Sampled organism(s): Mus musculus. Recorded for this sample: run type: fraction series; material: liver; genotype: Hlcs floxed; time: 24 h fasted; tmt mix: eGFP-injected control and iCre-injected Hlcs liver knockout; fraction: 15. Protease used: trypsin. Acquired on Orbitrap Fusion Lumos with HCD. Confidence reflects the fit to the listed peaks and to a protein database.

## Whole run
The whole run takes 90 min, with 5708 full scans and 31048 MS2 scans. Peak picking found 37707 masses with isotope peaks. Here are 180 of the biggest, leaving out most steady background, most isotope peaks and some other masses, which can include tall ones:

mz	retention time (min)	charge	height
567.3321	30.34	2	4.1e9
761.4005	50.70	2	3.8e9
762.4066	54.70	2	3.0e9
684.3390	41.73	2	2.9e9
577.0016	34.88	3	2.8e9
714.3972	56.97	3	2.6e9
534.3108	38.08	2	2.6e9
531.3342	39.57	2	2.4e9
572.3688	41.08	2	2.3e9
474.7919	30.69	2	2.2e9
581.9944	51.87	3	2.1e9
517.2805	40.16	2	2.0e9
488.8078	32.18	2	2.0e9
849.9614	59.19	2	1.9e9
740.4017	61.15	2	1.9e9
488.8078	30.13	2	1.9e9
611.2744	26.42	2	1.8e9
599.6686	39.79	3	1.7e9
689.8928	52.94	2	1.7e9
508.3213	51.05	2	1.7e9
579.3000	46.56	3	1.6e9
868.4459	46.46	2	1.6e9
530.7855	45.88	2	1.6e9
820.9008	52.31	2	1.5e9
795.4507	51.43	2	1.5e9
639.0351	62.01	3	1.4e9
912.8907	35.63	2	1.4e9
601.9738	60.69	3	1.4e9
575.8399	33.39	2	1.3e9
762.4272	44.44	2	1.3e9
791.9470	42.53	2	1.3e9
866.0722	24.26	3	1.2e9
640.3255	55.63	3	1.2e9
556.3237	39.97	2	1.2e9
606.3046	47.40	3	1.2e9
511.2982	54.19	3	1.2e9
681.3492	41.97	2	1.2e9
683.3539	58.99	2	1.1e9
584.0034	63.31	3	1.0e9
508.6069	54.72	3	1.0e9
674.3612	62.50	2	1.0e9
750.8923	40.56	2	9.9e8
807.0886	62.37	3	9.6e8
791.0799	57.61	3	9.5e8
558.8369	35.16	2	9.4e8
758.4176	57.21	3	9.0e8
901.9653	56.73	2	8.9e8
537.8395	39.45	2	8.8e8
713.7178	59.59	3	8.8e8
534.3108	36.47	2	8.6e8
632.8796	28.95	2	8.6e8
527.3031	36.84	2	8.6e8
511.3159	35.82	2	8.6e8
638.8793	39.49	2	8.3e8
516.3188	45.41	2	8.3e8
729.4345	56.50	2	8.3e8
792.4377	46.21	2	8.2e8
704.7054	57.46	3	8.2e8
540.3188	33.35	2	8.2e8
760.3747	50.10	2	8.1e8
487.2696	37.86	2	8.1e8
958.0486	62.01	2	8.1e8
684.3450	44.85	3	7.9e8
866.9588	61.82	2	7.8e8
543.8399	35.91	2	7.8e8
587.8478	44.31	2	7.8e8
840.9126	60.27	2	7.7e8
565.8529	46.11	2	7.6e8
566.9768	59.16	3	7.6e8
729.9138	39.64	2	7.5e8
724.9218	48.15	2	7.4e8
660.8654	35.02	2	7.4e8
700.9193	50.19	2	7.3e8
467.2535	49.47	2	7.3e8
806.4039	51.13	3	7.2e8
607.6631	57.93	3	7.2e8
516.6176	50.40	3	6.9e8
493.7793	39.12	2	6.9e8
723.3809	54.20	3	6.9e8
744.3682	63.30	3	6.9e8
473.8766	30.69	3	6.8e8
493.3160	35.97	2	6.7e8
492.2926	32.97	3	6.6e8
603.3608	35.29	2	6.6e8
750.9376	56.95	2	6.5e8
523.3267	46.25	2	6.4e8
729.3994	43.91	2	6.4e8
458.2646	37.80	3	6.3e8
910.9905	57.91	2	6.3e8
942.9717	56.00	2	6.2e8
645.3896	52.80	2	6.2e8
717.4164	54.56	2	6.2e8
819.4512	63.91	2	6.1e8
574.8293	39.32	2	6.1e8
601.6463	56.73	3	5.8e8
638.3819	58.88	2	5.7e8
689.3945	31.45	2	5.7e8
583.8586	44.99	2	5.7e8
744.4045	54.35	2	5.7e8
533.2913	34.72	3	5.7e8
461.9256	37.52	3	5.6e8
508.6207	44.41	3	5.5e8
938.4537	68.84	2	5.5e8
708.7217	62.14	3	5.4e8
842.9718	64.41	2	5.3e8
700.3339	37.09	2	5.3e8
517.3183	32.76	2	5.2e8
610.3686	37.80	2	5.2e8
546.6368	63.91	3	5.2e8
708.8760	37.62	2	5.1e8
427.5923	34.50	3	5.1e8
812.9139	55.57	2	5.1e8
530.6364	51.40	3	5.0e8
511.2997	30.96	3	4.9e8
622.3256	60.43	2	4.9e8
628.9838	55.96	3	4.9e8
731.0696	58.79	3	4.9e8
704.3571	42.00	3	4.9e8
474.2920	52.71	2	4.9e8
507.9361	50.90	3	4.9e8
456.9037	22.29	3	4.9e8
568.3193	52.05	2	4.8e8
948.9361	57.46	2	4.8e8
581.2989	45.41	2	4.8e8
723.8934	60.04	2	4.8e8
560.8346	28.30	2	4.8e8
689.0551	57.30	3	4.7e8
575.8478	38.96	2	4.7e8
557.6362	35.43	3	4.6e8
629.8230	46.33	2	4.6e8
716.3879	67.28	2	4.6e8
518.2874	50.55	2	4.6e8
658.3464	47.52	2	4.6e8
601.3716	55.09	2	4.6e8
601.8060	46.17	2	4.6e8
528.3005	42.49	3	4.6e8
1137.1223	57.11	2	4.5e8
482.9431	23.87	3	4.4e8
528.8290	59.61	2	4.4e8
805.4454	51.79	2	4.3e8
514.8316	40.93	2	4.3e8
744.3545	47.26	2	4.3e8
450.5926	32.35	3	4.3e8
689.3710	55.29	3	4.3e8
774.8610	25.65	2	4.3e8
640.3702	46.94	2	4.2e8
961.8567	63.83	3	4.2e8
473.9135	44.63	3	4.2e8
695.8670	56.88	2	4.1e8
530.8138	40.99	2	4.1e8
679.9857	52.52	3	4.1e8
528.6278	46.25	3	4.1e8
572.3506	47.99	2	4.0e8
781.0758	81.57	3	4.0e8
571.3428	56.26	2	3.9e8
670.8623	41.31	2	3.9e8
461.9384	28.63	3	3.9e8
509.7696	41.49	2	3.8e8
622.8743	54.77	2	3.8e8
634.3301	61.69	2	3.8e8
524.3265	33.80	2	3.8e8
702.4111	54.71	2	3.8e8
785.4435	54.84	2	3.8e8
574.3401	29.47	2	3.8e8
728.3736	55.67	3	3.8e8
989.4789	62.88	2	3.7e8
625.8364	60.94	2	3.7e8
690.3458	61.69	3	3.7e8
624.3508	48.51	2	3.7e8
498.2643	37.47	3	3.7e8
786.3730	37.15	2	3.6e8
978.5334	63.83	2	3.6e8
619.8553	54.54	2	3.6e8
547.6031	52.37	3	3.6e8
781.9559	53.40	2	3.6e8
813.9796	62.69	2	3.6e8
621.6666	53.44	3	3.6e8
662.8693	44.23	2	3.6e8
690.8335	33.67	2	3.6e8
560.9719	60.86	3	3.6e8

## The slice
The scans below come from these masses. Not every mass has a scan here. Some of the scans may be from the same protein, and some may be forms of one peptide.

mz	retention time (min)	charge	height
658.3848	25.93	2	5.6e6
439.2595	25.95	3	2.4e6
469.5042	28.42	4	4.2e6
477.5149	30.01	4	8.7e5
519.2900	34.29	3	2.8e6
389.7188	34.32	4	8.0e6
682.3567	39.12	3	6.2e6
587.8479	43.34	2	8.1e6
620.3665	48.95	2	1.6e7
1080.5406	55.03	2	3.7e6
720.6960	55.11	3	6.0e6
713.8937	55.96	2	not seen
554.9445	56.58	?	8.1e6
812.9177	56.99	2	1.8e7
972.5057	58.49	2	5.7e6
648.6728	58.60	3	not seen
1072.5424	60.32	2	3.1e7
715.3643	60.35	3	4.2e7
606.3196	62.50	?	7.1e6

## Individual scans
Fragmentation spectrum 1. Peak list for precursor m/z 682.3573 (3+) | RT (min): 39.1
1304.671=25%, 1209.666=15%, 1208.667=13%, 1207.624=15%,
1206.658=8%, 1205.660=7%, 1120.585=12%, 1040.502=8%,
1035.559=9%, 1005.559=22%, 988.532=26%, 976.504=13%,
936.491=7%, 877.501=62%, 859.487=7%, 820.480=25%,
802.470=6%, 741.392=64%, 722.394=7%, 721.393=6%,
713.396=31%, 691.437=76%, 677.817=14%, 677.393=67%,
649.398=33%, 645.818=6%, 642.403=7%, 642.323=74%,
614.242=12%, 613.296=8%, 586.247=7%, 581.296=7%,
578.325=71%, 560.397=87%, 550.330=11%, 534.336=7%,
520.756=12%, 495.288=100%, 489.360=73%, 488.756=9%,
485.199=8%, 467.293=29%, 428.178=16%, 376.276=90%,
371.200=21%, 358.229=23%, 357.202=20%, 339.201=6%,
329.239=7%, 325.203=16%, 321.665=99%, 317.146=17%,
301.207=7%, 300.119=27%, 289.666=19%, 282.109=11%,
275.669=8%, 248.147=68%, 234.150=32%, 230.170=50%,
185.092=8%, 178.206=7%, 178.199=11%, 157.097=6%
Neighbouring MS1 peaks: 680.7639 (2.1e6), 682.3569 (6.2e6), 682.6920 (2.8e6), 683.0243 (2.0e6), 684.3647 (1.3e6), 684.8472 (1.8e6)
Identified fragments:
mz,ion
376.276,y1 +K[+229.1629]
489.360,y2 +L
560.397,y3 +A
691.437,y4 +M
820.480,y5 +E
877.501,y6 +G
1005.559,y7 +Q
1120.585,y8 +D
1207.624,y9 +S
1304.671,y10 +P
301.207,b1 +[+229.1629]-A
358.229,b2 +G
495.288,b3 +H
248.147,b3(2+)
642.323,b4 +M[+15.9949]
321.665,b4(2+)
741.392,b5 +V
371.200,b5(2+)
1040.502,b8 +PSD
520.756,b8(2+)
613.296,b10(2+) +QG
677.817,b11(2+) +E
802.470,y5-18
859.487,y6-18
988.532,y7-17
578.325,b4-64
677.393,b5-64
976.504,b8-64
467.293,a3
713.396,a5
157.097,int PS-28
185.092,int PS
282.109,int PSD-18
300.119,int PSD
428.178,int PSDQ
485.199,int PSDQG
614.242,int PSDQGE
230.170,cleaved tag
Proposed sequence: [+229.1629]-AGHM[+15.9949]VPSDQGEMALK[+229.1629]
Match confidence: 99%
Protein: Retinoid-inducible serine carboxypeptidase (Scpep1, Q920A5)

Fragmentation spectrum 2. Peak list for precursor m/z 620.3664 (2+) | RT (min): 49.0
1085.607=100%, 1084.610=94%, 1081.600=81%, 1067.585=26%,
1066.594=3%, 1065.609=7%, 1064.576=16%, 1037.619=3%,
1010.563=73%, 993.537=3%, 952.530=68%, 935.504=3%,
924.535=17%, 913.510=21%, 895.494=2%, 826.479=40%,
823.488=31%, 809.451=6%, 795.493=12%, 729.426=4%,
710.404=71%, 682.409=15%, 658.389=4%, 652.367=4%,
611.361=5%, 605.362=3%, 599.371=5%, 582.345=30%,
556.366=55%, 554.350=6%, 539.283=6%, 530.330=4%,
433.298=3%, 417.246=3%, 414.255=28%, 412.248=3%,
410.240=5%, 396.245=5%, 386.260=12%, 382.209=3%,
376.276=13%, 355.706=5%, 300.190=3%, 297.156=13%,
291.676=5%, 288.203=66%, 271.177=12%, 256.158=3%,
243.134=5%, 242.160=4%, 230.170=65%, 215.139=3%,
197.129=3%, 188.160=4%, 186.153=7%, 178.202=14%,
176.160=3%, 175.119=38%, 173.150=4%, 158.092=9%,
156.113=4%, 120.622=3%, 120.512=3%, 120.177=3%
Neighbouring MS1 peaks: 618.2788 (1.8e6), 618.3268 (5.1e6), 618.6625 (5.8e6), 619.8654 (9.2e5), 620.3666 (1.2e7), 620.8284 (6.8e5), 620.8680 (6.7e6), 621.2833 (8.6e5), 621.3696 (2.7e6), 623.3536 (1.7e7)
Identified fragments:
mz,ion
175.119,y1 +R
288.203,y2 +L
417.246,y3 +E
530.330,y4 +L
658.389,y5 +Q
729.426,y6 +A
826.479,y7 +P
913.510,y8 +S
414.255,b2 +[+229.1629]-PS
582.345,b4 +PA
710.404,b5 +Q
823.488,b6 +L
952.530,b7 +E
1065.609,b8 +L
158.092,y1-17
271.177,y2-17
809.451,y7-17
895.494,y8-18
396.245,b2-18
935.504,b7-17
386.260,a2
554.350,a4
682.409,a5
795.493,a6
924.535,a7
1037.619,a8
611.361,prec-18(2+)
215.139,int LE-28
243.134,int LE
297.156,int PAQ
410.240,int PAQL
539.283,int PAQLE
652.367,int PAQLEL
230.170,cleaved tag
Proposed sequence: [+229.1629]-PSPAQLELR
Match confidence: 99%
Protein: Pyridoxal kinase (Pdxk, Q8K183)

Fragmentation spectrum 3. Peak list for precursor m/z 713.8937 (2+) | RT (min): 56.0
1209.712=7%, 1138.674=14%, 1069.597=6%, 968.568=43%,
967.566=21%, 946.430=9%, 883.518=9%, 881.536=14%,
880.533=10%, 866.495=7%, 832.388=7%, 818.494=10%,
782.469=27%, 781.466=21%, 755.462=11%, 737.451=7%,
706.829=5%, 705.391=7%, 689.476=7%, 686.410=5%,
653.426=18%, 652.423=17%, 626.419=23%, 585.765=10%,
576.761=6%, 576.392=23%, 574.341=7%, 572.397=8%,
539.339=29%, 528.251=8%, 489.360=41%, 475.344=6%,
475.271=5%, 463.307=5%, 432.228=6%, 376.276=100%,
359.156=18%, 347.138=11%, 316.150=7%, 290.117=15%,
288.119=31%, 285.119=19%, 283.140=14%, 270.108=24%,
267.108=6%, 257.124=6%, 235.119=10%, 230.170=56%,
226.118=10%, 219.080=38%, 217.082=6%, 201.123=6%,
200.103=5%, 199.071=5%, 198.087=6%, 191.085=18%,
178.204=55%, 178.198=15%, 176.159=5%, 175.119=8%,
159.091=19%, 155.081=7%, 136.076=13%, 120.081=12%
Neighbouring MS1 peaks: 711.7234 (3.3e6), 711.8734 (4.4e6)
Identified fragments:
mz,ion
376.276,y1 +K[+229.1629]
539.339,y2 +Y
652.423,y3 +L
781.466,y4 +E
880.533,y5 +V
967.566,y6 +S
219.080,b2 +M[+15.9949]A
290.117,b3 +A
347.138,b4 +G
155.081,b2-64
226.118,b3-64
283.140,b4-64
191.085,a2
200.103,int AAG
316.150,int SVE
136.076,Imm-Y
230.170,cleaved tag
Proposed sequence: M[+15.9949]AAGISVELYK[+229.1629]
Match confidence: 99%
Protein: Retinoid-inducible serine carboxypeptidase (Scpep1, Q920A5)

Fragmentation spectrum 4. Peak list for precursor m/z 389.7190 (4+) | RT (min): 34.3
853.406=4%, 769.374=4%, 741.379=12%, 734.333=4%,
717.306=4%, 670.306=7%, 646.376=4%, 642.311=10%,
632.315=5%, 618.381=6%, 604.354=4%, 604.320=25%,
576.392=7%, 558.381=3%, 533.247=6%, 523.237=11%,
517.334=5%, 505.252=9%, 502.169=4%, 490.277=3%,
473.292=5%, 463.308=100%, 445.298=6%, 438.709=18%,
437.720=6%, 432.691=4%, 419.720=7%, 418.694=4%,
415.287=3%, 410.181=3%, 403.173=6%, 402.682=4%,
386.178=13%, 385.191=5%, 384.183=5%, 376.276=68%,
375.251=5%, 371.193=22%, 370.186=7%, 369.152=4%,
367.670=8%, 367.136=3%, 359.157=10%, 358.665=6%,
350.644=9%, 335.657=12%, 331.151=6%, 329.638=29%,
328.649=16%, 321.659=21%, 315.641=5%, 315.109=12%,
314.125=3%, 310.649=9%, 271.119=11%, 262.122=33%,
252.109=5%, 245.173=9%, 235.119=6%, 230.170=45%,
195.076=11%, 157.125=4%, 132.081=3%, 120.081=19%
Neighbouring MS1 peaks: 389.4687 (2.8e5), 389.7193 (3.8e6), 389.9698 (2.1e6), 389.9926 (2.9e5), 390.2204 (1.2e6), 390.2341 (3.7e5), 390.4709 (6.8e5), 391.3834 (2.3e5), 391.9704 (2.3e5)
Identified fragments:
mz,ion
376.276,y1 +K[+229.1629]
463.308,y2 +S
576.392,y3 +L
604.354,y8(2+)
734.333,b6
367.670,b6(2+)
445.298,y2-18
558.381,y3-18
195.076,b2-17
331.151,b3-18
717.306,b6-17
358.665,b6-18(2+)
359.157,b6-17(2+)
432.691,b7-17(2+)
367.136,int HND
386.178,int NDR
523.237,int HNDR
533.247,int NDRF
120.081,Imm-F
230.170,cleaved tag
Proposed sequence: NPHNDRFVLSK[+229.1629]
Match confidence: 99%
Protein: Transketolase (Tkt, P40142)

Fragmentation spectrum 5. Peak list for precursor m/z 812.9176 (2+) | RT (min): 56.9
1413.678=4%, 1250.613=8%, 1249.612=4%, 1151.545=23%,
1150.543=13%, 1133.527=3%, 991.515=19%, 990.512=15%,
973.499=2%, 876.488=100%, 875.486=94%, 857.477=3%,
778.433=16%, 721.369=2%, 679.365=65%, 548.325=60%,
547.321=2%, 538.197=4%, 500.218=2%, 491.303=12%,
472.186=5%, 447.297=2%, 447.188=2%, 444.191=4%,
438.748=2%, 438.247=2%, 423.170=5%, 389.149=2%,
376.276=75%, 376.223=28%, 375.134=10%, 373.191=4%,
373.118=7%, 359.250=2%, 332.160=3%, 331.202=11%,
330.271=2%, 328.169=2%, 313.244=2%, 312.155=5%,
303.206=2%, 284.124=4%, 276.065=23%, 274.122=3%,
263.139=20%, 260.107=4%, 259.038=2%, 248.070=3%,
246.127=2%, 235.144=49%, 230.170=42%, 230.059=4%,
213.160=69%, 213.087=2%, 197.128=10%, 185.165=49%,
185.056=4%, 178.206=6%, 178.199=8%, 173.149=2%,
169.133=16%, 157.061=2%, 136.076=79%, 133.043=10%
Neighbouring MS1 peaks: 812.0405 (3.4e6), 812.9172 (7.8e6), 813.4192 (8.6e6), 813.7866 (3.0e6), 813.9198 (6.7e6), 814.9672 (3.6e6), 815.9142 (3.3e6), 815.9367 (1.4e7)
Identified fragments:
mz,ion
376.276,y1 +K[+229.1629]
491.303,y2 +D
548.325,y3 +G
679.365,y4 +M
778.433,y5 +V
875.486,y6 +P
438.247,y6(2+)
990.512,y7 +D
1150.543,y8 +C[+57.0215]
1249.612,y9 +V
213.160,b2 +LV
376.223,b3 +Y
359.250,y1-17
857.477,y6-18
1133.527,y8-17
185.165,a2
169.133,int PV-28
197.128,int PV
213.087,int DP
235.144,int VY-28
248.070,int C[+57.0215]D-28
260.107,int VC[+57.0215]
263.139,int VY
276.065,int C[+57.0215]D
312.155,int DPV
328.169,int PVM
373.118,int C[+57.0215]DP
375.134,int VC[+57.0215]D
423.170,int YVC[+57.0215]
472.186,int VC[+57.0215]DP
500.218,int PVMGD
538.197,int YVC[+57.0215]D
133.043,Imm-C(cam)
136.076,Imm-Y
230.170,cleaved tag
438.748,y6(2+) M+1
876.488,y6 M+1
Proposed sequence: LVYVC[+57.0215]DPVMGDK[+229.1629]
Match confidence: 99%
Protein: Pyridoxal kinase (Pdxk, Q8K183)

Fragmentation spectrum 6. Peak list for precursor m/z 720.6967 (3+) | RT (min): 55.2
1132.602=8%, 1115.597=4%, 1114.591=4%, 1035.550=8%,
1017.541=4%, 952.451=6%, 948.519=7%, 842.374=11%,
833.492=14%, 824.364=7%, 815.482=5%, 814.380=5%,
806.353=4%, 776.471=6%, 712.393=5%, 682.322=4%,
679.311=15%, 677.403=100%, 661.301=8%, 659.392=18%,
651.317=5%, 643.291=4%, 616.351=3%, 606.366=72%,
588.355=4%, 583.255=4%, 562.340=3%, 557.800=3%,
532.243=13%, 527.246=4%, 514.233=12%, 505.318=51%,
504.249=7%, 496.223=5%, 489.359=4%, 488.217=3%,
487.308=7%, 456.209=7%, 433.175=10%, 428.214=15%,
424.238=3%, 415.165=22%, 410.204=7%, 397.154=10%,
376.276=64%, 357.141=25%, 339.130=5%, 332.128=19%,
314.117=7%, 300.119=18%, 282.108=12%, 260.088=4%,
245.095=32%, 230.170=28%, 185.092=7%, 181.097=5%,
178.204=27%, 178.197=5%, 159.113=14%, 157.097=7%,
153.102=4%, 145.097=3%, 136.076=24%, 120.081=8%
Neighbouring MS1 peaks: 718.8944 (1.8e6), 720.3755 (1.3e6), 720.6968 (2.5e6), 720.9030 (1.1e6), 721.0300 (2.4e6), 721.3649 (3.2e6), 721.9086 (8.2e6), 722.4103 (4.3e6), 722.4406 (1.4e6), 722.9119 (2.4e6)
Identified fragments:
mz,ion
376.276,y1 +K[+229.1629]
505.318,y2 +E
606.366,y3 +T
677.403,y4 +A
776.471,y5 +V
833.492,y6 +G
948.519,y7 +D
1035.550,y8 +S
1132.602,y9 +P
487.308,y2-18
588.355,y3-18
659.392,y4-18
815.482,y6-18
1017.541,y8-18
1114.591,y9-18
557.800,y9-18(2+)
159.113,a2
157.097,int GV
185.092,int PS
245.095,int PM[+15.9949]
260.088,int SDG
282.108,int PSD-18
300.119,int PSD
314.117,int PM[+15.9949]S-18
332.128,int PM[+15.9949]S
357.141,int PSDG
410.204,int VFY
433.175,int PM[+15.9949]ST
456.209,int PSDGV
527.246,int PSDGVA
532.243,int PM[+15.9949]STV
679.311,int PM[+15.9949]STVF
120.081,Imm-F
136.076,Imm-Y
230.170,cleaved tag
1115.597,y9-18 M+1
Proposed sequence: SVPM[+15.9949]STVFYPSDGVATEK[+229.1629]
Match confidence: 90%
Protein: Transketolase (Tkt, P40142)

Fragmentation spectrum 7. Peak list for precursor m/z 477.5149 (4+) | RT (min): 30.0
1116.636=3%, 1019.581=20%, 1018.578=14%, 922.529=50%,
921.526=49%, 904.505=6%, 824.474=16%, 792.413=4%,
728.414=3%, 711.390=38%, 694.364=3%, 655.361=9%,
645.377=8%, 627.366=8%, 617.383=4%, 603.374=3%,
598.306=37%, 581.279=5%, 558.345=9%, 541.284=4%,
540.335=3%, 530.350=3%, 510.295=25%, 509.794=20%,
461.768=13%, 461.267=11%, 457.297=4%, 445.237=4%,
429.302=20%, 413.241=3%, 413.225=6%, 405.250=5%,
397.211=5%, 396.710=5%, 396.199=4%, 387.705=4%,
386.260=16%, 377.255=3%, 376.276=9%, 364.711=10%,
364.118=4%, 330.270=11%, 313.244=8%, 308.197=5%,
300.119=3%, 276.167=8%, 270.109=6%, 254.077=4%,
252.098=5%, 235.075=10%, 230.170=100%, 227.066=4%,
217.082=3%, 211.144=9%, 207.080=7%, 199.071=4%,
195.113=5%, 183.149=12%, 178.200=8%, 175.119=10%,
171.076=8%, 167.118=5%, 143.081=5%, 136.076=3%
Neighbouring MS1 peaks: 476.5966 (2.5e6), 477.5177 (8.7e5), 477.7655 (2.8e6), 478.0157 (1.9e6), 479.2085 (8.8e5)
Identified fragments:
mz,ion
175.119,y1 +R
276.167,y2 +T
413.225,y3 +H
541.284,y4 +Q
598.306,y5 +G
711.390,y6 +L
824.474,y7 +L
921.526,y8 +P
461.267,y8(2+)
1018.578,y9 +P
509.794,y9(2+)
235.075,b2 +M[+15.9949]S
364.118,b3 +E
792.413,b5 +AK[+229.1629]
396.710,b5(2+)
445.237,b6(2+) +P
396.199,y3-17
581.279,y5-17
694.364,y6-17
904.505,y8-17
171.076,b2-64
300.119,b3-64
728.414,b5-64
387.705,b5-18(2+)
207.080,a2
308.197,int PPL
405.250,int PPPL
540.335,int EAK[+229.1629]-18
558.345,int EAK[+229.1629]
645.377,int SEAK[+229.1629]
230.170,cleaved tag
510.295,y9(2+) M+1
922.529,y8 M+1
Proposed sequence: M[+15.9949]SEAK[+229.1629]PPPLLGQHTR
Match confidence: 99%
Protein: Succinyl-CoA:glutarate CoA-transferase (Sugct, Q7TNE1)

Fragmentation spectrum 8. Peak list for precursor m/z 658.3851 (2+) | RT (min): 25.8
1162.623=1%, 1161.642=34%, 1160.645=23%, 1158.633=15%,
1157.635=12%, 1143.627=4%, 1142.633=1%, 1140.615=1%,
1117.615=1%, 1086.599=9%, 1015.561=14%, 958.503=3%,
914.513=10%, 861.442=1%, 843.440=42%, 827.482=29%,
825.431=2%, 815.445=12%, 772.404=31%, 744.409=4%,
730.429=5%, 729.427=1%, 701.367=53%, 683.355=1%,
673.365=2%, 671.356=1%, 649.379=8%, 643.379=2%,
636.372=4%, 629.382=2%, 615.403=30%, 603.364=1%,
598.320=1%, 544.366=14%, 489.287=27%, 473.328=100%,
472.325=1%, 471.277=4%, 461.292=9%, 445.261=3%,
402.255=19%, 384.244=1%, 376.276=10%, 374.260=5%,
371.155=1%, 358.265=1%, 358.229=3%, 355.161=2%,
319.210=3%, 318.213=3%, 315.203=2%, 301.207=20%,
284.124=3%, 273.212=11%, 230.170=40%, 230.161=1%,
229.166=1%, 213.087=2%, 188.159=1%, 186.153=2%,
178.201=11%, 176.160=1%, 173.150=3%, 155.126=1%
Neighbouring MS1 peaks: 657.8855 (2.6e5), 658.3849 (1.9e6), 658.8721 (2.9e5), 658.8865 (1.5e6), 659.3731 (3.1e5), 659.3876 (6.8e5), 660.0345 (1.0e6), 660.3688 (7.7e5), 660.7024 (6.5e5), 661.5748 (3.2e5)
Identified fragments:
mz,ion
376.276,y1 +K[+229.1629]
473.328,y2 +P
544.366,y3 +A
615.403,y4 +A
730.429,y5 +D
827.482,y6 +P
914.513,y7 +S
1015.561,y8 +T
301.207,b1 +[+229.1629]-A
402.255,b2 +T
489.287,b3 +S
701.367,b5 +PD
772.404,b6 +A
843.440,b7 +A
358.265,y1-18
384.244,b2-18
471.277,b3-18
683.355,b5-18
825.431,b7-18
273.212,a1
374.260,a2
461.292,a3
744.409,a6
815.445,a7
649.379,prec-18(2+)
213.087,int PD
284.124,int PDA
355.161,int PDAA
371.155,int SPDA
230.170,cleaved tag
Proposed sequence: [+229.1629]-ATSPDAAPK[+229.1629]
Match confidence: 99%
Protein: E3 ubiquitin/ISG15 ligase TRIM25 (Trim25, Q61510)

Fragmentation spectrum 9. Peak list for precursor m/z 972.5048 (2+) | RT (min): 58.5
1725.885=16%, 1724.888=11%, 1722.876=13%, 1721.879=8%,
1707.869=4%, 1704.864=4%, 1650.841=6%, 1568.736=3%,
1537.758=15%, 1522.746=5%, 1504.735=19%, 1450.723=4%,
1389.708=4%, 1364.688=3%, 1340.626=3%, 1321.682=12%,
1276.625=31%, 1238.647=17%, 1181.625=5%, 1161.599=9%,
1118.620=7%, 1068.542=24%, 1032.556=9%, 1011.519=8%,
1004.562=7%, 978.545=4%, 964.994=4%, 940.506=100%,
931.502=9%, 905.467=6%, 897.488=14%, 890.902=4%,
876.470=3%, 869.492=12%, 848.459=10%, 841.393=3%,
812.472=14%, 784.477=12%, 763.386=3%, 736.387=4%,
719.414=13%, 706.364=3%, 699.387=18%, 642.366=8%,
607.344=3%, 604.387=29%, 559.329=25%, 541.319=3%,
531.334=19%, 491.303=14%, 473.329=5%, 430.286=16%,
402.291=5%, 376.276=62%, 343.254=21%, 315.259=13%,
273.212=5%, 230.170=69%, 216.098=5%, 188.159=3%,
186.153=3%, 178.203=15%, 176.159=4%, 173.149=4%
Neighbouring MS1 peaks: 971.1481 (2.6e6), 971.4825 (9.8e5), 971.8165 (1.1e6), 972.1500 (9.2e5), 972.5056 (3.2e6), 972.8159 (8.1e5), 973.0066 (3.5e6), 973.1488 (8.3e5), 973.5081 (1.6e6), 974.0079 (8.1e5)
Identified fragments:
mz,ion
376.276,y1 +K[+229.1629]
491.303,y2 +D
604.387,y3 +I
719.414,y4 +D
848.459,y5 +E
1011.519,y6 +Y
1068.542,y7 +G
1181.625,y8 +L
1238.647,y9 +G
343.254,b1 +[+229.1629]-L
430.286,b2 +S
559.329,b3 +E
706.364,b4 +M[+15.9949]
763.386,b5 +G
876.470,b6 +L
1340.626,b10
1568.736,b12 +ID
1321.682,y10-64
1450.723,y11-64
1537.758,y12-64
541.319,b3-18
642.366,b4-64
699.387,b5-64
812.472,b6-64
869.492,b7-64
1032.556,b8-64
1161.599,b9-64
1276.625,b10-64
1389.708,b11-64
1504.735,b12-64
315.259,a1
402.291,a2
531.334,a3
940.506,prec-64(2+)
230.170,cleaved tag
Proposed sequence: [+229.1629]-LSEM[+15.9949]GLGYEDIDK[+229.1629]
Match confidence: 99%
Protein: Succinyl-CoA:glutarate CoA-transferase (Sugct, Q7TNE1)

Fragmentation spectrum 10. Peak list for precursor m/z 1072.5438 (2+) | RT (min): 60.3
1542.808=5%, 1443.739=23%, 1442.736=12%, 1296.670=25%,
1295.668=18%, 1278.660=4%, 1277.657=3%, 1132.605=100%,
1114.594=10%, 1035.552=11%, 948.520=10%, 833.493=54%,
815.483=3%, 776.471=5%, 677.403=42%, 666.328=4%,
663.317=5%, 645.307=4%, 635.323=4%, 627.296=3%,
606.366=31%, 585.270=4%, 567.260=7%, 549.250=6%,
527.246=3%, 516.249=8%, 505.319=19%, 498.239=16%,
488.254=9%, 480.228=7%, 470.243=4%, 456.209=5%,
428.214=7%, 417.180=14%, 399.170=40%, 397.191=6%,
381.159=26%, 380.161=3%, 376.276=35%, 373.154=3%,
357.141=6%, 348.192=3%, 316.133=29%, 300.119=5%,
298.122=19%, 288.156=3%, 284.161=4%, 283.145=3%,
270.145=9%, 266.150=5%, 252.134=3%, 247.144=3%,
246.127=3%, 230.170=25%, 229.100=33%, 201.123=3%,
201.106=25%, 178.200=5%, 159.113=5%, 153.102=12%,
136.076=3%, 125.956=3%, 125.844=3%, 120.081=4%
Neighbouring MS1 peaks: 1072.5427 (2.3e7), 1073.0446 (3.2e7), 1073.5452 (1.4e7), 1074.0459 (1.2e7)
Relative to scan 6, this peptide measures about 16.00 Da lighter. Recurring here: that scan's y2, y3, y4, y5, y6, y7, y8 and y9.
Identified fragments:
mz,ion
376.276,y1 +K[+229.1629]
505.319,y2 +E
606.366,y3 +T
677.403,y4 +A
776.471,y5 +V
833.493,y6 +G
948.520,y7 +D
1035.552,y8 +S
1132.605,y9 +P
1295.668,y10 +Y
1442.736,y11 +F
284.161,b3 +SVP
815.483,y6-18
1114.594,y9-18
1277.657,y10-18
266.150,b3-18
397.191,b4-18
585.270,b6-18
159.113,a2
201.106,int PM-28
201.123,int TV
229.100,int PM
247.144,int VF
270.145,int STV-18
288.156,int STV
298.122,int PMS-18
300.119,int PSD
316.133,int PMS
348.192,int TVF
357.141,int PSDG
417.180,int PMST
456.209,int PSDGV
516.249,int PMSTV
527.246,int PSDGVA
663.317,int PMSTVF
120.081,Imm-F
136.076,Imm-Y
230.170,cleaved tag
1278.660,y10-18 M+1
1296.670,y10 M+1
Proposed sequence: SVPMSTVFYPSDGVATEK[+229.1629]
Match confidence: 85%
Also possible: SVPMTSVFYPSDGVATEK[+229.1629] - 15%
These differ by one swap of neighbours.
Protein: Transketolase (Tkt, P40142)

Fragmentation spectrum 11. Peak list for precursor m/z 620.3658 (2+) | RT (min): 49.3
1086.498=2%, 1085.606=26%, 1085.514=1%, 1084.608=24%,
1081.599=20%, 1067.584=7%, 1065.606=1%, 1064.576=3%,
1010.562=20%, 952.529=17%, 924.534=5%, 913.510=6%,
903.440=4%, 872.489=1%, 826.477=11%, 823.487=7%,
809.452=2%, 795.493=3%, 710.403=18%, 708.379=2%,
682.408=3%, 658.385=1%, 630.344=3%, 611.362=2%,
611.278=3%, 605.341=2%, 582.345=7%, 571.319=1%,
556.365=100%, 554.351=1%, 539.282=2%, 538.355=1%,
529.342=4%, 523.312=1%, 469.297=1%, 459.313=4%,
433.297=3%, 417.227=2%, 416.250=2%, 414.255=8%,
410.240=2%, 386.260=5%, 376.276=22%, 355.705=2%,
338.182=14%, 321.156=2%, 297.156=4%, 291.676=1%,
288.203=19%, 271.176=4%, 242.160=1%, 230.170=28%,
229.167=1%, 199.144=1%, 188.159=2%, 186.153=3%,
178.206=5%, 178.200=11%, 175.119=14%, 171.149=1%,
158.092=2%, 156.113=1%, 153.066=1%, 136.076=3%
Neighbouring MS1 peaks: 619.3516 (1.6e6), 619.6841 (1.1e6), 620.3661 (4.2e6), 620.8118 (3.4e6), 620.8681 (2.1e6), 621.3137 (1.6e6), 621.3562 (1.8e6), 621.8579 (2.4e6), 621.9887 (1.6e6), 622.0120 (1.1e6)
Same precursor as scan 2 and at about the same time. Recurring here: that scan's b6, b7, b8, y1, y2, y5, y7 and y8.
Identified fragments:
mz,ion
175.119,y1 +R
288.203,y2 +L
658.385,y5 +QLE
826.477,y7 +PA
913.510,y8 +S
414.255,b2 +[+229.1629]-PS
582.345,b4 +PA
710.403,b5 +Q
823.487,b6 +L
952.529,b7 +E
1065.606,b8 +L
158.092,y1-17
271.176,y2-17
809.452,y7-17
386.260,a2
554.351,a4
682.408,a5
795.493,a6
924.534,a7
611.362,prec-18(2+)
297.156,int PAQ
410.240,int PAQL
539.282,int PAQLE
230.170,cleaved tag
Proposed sequence: [+229.1629]-PSPAQLELR
Match confidence: 99%
Protein: Pyridoxal kinase (Pdxk, Q8K183)

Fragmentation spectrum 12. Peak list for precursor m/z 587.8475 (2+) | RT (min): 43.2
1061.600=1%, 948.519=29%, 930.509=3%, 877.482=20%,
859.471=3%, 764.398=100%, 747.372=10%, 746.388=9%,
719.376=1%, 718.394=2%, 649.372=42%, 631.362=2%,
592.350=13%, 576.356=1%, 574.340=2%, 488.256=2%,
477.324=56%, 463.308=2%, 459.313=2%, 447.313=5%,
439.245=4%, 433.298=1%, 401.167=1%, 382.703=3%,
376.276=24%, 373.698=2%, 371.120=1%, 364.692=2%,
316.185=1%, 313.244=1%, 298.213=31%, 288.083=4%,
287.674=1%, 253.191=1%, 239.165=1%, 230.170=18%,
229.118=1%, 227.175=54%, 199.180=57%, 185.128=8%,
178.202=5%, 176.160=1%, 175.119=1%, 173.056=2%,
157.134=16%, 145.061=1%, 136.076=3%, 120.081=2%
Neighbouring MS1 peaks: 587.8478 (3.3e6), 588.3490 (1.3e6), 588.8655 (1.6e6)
Identified fragments:
mz,ion
376.276,y1 +K[+229.1629]
477.324,y2 +T
592.350,y3 +D
649.372,y4 +G
764.398,y5 +D
382.703,y5(2+)
877.482,y6 +L
439.245,y6(2+)
948.519,y7 +A
1061.600,y8 +I
227.175,b2 +II
298.213,b3 +A
459.313,y2-18
574.340,y3-18
631.362,y4-18
316.185,y4-18(2+)
746.388,y5-18
747.372,y5-17
373.698,y5-18(2+)
859.471,y6-18
930.509,y7-18
199.180,a2
145.061,int DG-28
157.134,int IA-28
173.056,int DG
185.128,int IA
229.118,int LD
288.083,int DGD
401.167,int LDGD
230.170,cleaved tag
Proposed sequence: IIALDGDTK[+229.1629]
Match confidence: 99%
Protein: Transketolase (Tkt, P40142)

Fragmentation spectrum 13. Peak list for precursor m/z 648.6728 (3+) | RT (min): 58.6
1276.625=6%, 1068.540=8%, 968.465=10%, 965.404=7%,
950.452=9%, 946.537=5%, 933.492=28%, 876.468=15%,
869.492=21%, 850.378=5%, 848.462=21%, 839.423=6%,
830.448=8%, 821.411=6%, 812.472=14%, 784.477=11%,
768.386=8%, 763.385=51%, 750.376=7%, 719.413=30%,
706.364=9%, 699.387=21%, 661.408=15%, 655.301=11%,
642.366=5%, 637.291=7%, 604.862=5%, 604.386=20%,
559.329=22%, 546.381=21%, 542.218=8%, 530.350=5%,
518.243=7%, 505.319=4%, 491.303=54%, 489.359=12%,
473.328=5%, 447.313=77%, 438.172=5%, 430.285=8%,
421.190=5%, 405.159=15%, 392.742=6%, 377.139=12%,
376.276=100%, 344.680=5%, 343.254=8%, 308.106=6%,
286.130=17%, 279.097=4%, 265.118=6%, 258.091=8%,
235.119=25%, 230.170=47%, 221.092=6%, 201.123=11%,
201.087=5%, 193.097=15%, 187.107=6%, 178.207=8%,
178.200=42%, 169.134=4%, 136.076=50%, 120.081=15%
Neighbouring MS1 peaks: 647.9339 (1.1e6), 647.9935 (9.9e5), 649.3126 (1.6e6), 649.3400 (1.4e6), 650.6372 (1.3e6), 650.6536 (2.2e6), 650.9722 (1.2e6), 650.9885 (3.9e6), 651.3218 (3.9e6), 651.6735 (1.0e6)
The same neutral mass as scan 9, in a different charge state and at about the same time. Recurring here: that scan's b5, b6, y1, y2, y3, y4, y5 and y7.
Identified fragments:
mz,ion
376.276,y1 +K[+229.1629]
491.303,y2 +D
604.386,y3 +I
719.413,y4 +D
848.462,y5 +E
1068.540,y7 +GY
343.254,b1 +[+229.1629]-L
430.285,b2 +S
559.329,b3 +E
706.364,b4 +M[+15.9949]
763.385,b5 +G
876.468,b6 +L
933.492,b7 +G
830.448,y5-18
642.366,b4-64
699.387,b5-64
812.472,b6-64
869.492,b7-64
1276.625,b10-64
193.097,int GY-28
221.092,int GY
136.076,Imm-Y
230.170,cleaved tag
Proposed sequence: [+229.1629]-LSEM[+15.9949]GLGYEDIDK[+229.1629]
Match confidence: 99%
Protein: Succinyl-CoA:glutarate CoA-transferase (Sugct, Q7TNE1)

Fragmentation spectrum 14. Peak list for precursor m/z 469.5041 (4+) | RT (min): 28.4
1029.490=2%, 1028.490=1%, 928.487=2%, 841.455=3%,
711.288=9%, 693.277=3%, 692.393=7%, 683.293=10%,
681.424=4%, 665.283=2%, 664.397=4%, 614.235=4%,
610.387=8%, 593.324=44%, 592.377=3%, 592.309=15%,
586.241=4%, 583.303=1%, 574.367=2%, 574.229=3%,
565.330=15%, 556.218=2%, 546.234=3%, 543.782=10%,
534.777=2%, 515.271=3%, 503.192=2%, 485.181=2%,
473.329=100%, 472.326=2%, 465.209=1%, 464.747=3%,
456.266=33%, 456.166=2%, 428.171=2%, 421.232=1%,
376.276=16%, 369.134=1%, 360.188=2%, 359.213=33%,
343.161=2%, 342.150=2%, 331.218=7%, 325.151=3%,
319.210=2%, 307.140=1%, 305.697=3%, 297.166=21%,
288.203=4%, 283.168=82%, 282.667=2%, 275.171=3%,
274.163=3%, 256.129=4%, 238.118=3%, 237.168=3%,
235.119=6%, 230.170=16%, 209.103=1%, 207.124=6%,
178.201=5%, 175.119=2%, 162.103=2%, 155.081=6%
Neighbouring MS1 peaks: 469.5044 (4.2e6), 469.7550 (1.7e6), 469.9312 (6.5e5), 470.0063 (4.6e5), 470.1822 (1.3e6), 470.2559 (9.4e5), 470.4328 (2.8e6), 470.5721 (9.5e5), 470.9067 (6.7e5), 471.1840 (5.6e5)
Identified fragments:
mz,ion
376.276,y1 +K[+229.1629]
473.329,y2 +P
237.168,y2(2+)
610.387,y3 +H
305.697,y3(2+)
681.424,y4 +A
841.455,y5 +C[+57.0215]
421.232,y5(2+)
928.487,y6 +S
464.747,y6(2+)
515.271,y7(2+) +T
543.782,y8(2+) +G
592.309,y9(2+) +P
359.213,b1 +[+229.1629]-E
456.266,b2 +P
593.324,b3 +H
297.166,b3(2+)
692.393,b4 +V
592.377,y3-18
664.397,y4-17
534.777,y8-18(2+)
583.303,y9-18(2+)
331.218,a1
565.330,a3
155.081,int PG
207.124,int PH-28
209.103,int AH
235.119,int PH
238.118,int PGT-18
256.129,int PGT
343.161,int PGTS
369.134,int C[+57.0215]AH
456.166,int SC[+57.0215]AH
503.192,int PGTSC[+57.0215]
574.229,int PGTSC[+57.0215]A
230.170,cleaved tag
Proposed sequence: [+229.1629]-EPHVPGTSC[+57.0215]AHPK[+229.1629]
Match confidence: 99%
Protein: Shiftless antiviral inhibitor of ribosomal frameshifting protein homolog (Shfl, Q8CAK3)

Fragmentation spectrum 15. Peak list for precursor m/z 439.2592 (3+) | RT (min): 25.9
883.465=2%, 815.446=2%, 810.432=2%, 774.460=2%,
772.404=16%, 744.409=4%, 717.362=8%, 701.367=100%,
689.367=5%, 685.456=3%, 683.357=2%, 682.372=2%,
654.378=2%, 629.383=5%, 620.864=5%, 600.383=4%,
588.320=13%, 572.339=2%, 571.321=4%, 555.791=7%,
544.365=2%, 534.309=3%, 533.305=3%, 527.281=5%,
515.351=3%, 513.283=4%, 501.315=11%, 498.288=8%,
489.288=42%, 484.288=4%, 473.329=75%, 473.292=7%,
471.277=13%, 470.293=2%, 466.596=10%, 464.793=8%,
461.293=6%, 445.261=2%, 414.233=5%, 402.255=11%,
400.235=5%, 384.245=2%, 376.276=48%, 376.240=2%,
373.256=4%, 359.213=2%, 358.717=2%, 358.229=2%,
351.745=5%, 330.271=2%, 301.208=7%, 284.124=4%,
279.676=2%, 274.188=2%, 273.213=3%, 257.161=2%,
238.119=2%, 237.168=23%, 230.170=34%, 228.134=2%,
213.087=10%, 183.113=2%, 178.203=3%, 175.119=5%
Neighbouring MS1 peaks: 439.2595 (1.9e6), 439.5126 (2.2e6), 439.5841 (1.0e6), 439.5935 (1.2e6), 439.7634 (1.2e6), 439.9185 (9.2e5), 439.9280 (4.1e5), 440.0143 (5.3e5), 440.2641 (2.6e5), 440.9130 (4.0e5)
Same neutral mass as scan 8, at another charge and at about the same time. Recurring here: that scan's b1, b2, b3, b5, b6, y1, y2 and y3.
Identified fragments:
mz,ion
376.276,y1 +K[+229.1629]
473.329,y2 +P
237.168,y2(2+)
544.365,y3 +A
301.208,b1 +[+229.1629]-A
402.255,b2 +T
489.288,b3 +S
701.367,b5 +PD
772.404,b6 +A
384.245,b2-18
471.277,b3-18
683.357,b5-18
273.213,a1
461.293,a3
744.409,a6
213.087,int PD
284.124,int PDA
230.170,cleaved tag
Proposed sequence: [+229.1629]-ATSPDAAPK[+229.1629]
Match confidence: 99%
Protein: E3 ubiquitin/ISG15 ligase TRIM25 (Trim25, Q61510)

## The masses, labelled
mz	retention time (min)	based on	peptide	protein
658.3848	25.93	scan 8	[+229.1629]-ATSPDAAPK[+229.1629]	Trim25
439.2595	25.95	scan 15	[+229.1629]-ATSPDAAPK[+229.1629]	Trim25
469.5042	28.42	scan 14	[+229.1629]-EPHVPGTSC[+57.0215]AHPK[+229.1629]	Shfl
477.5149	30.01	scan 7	M[+15.9949]SEAK[+229.1629]PPPLLGQHTR	Sugct
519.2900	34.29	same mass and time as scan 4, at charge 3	NPHNDRFVLSK[+229.1629]	Tkt
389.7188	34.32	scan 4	NPHNDRFVLSK[+229.1629]	Tkt
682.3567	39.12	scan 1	[+229.1629]-AGHM[+15.9949]VPSDQGEMALK[+229.1629]	Scpep1
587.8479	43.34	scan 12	IIALDGDTK[+229.1629]	Tkt
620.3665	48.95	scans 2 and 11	[+229.1629]-PSPAQLELR	Pdxk
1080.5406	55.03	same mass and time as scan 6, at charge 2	SVPM[+15.9949]STVFYPSDGVATEK[+229.1629]	Tkt
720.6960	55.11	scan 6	SVPM[+15.9949]STVFYPSDGVATEK[+229.1629]	Tkt
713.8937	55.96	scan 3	M[+15.9949]AAGISVELYK[+229.1629]	Scpep1
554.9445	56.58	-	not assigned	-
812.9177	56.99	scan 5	LVYVC[+57.0215]DPVMGDK[+229.1629]	Pdxk
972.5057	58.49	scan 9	[+229.1629]-LSEM[+15.9949]GLGYEDIDK[+229.1629]	Sugct
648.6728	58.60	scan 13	[+229.1629]-LSEM[+15.9949]GLGYEDIDK[+229.1629]	Sugct
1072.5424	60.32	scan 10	SVPMSTVFYPSDGVATEK[+229.1629]	Tkt
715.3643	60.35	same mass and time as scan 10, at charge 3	SVPMSTVFYPSDGVATEK[+229.1629]	Tkt
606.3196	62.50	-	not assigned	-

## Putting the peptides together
- Scans 1 and 3: 2 peptides of Retinoid-inducible serine carboxypeptidase (Scpep1, Q920A5). These scans cover residues 172-182 and 429-443 of its 452 residues.
- Scans 2, 5 and 11: 2 peptides of Pyridoxal kinase (Pdxk, Q8K183). These scans cover residues 108-119 and 284-292 of its 312 residues.
- Scans 4, 6, 10 and 12: 3 peptides of Transketolase (Tkt, P40142). These scans cover residues 65-75, 335-343 and 439-456 of its 623 residues.
- Scans 7, 9 and 13: 2 peptides of Succinyl-CoA:glutarate CoA-transferase (Sugct, Q7TNE1). These scans cover residues 136-148 and 393-407 of its 436 residues.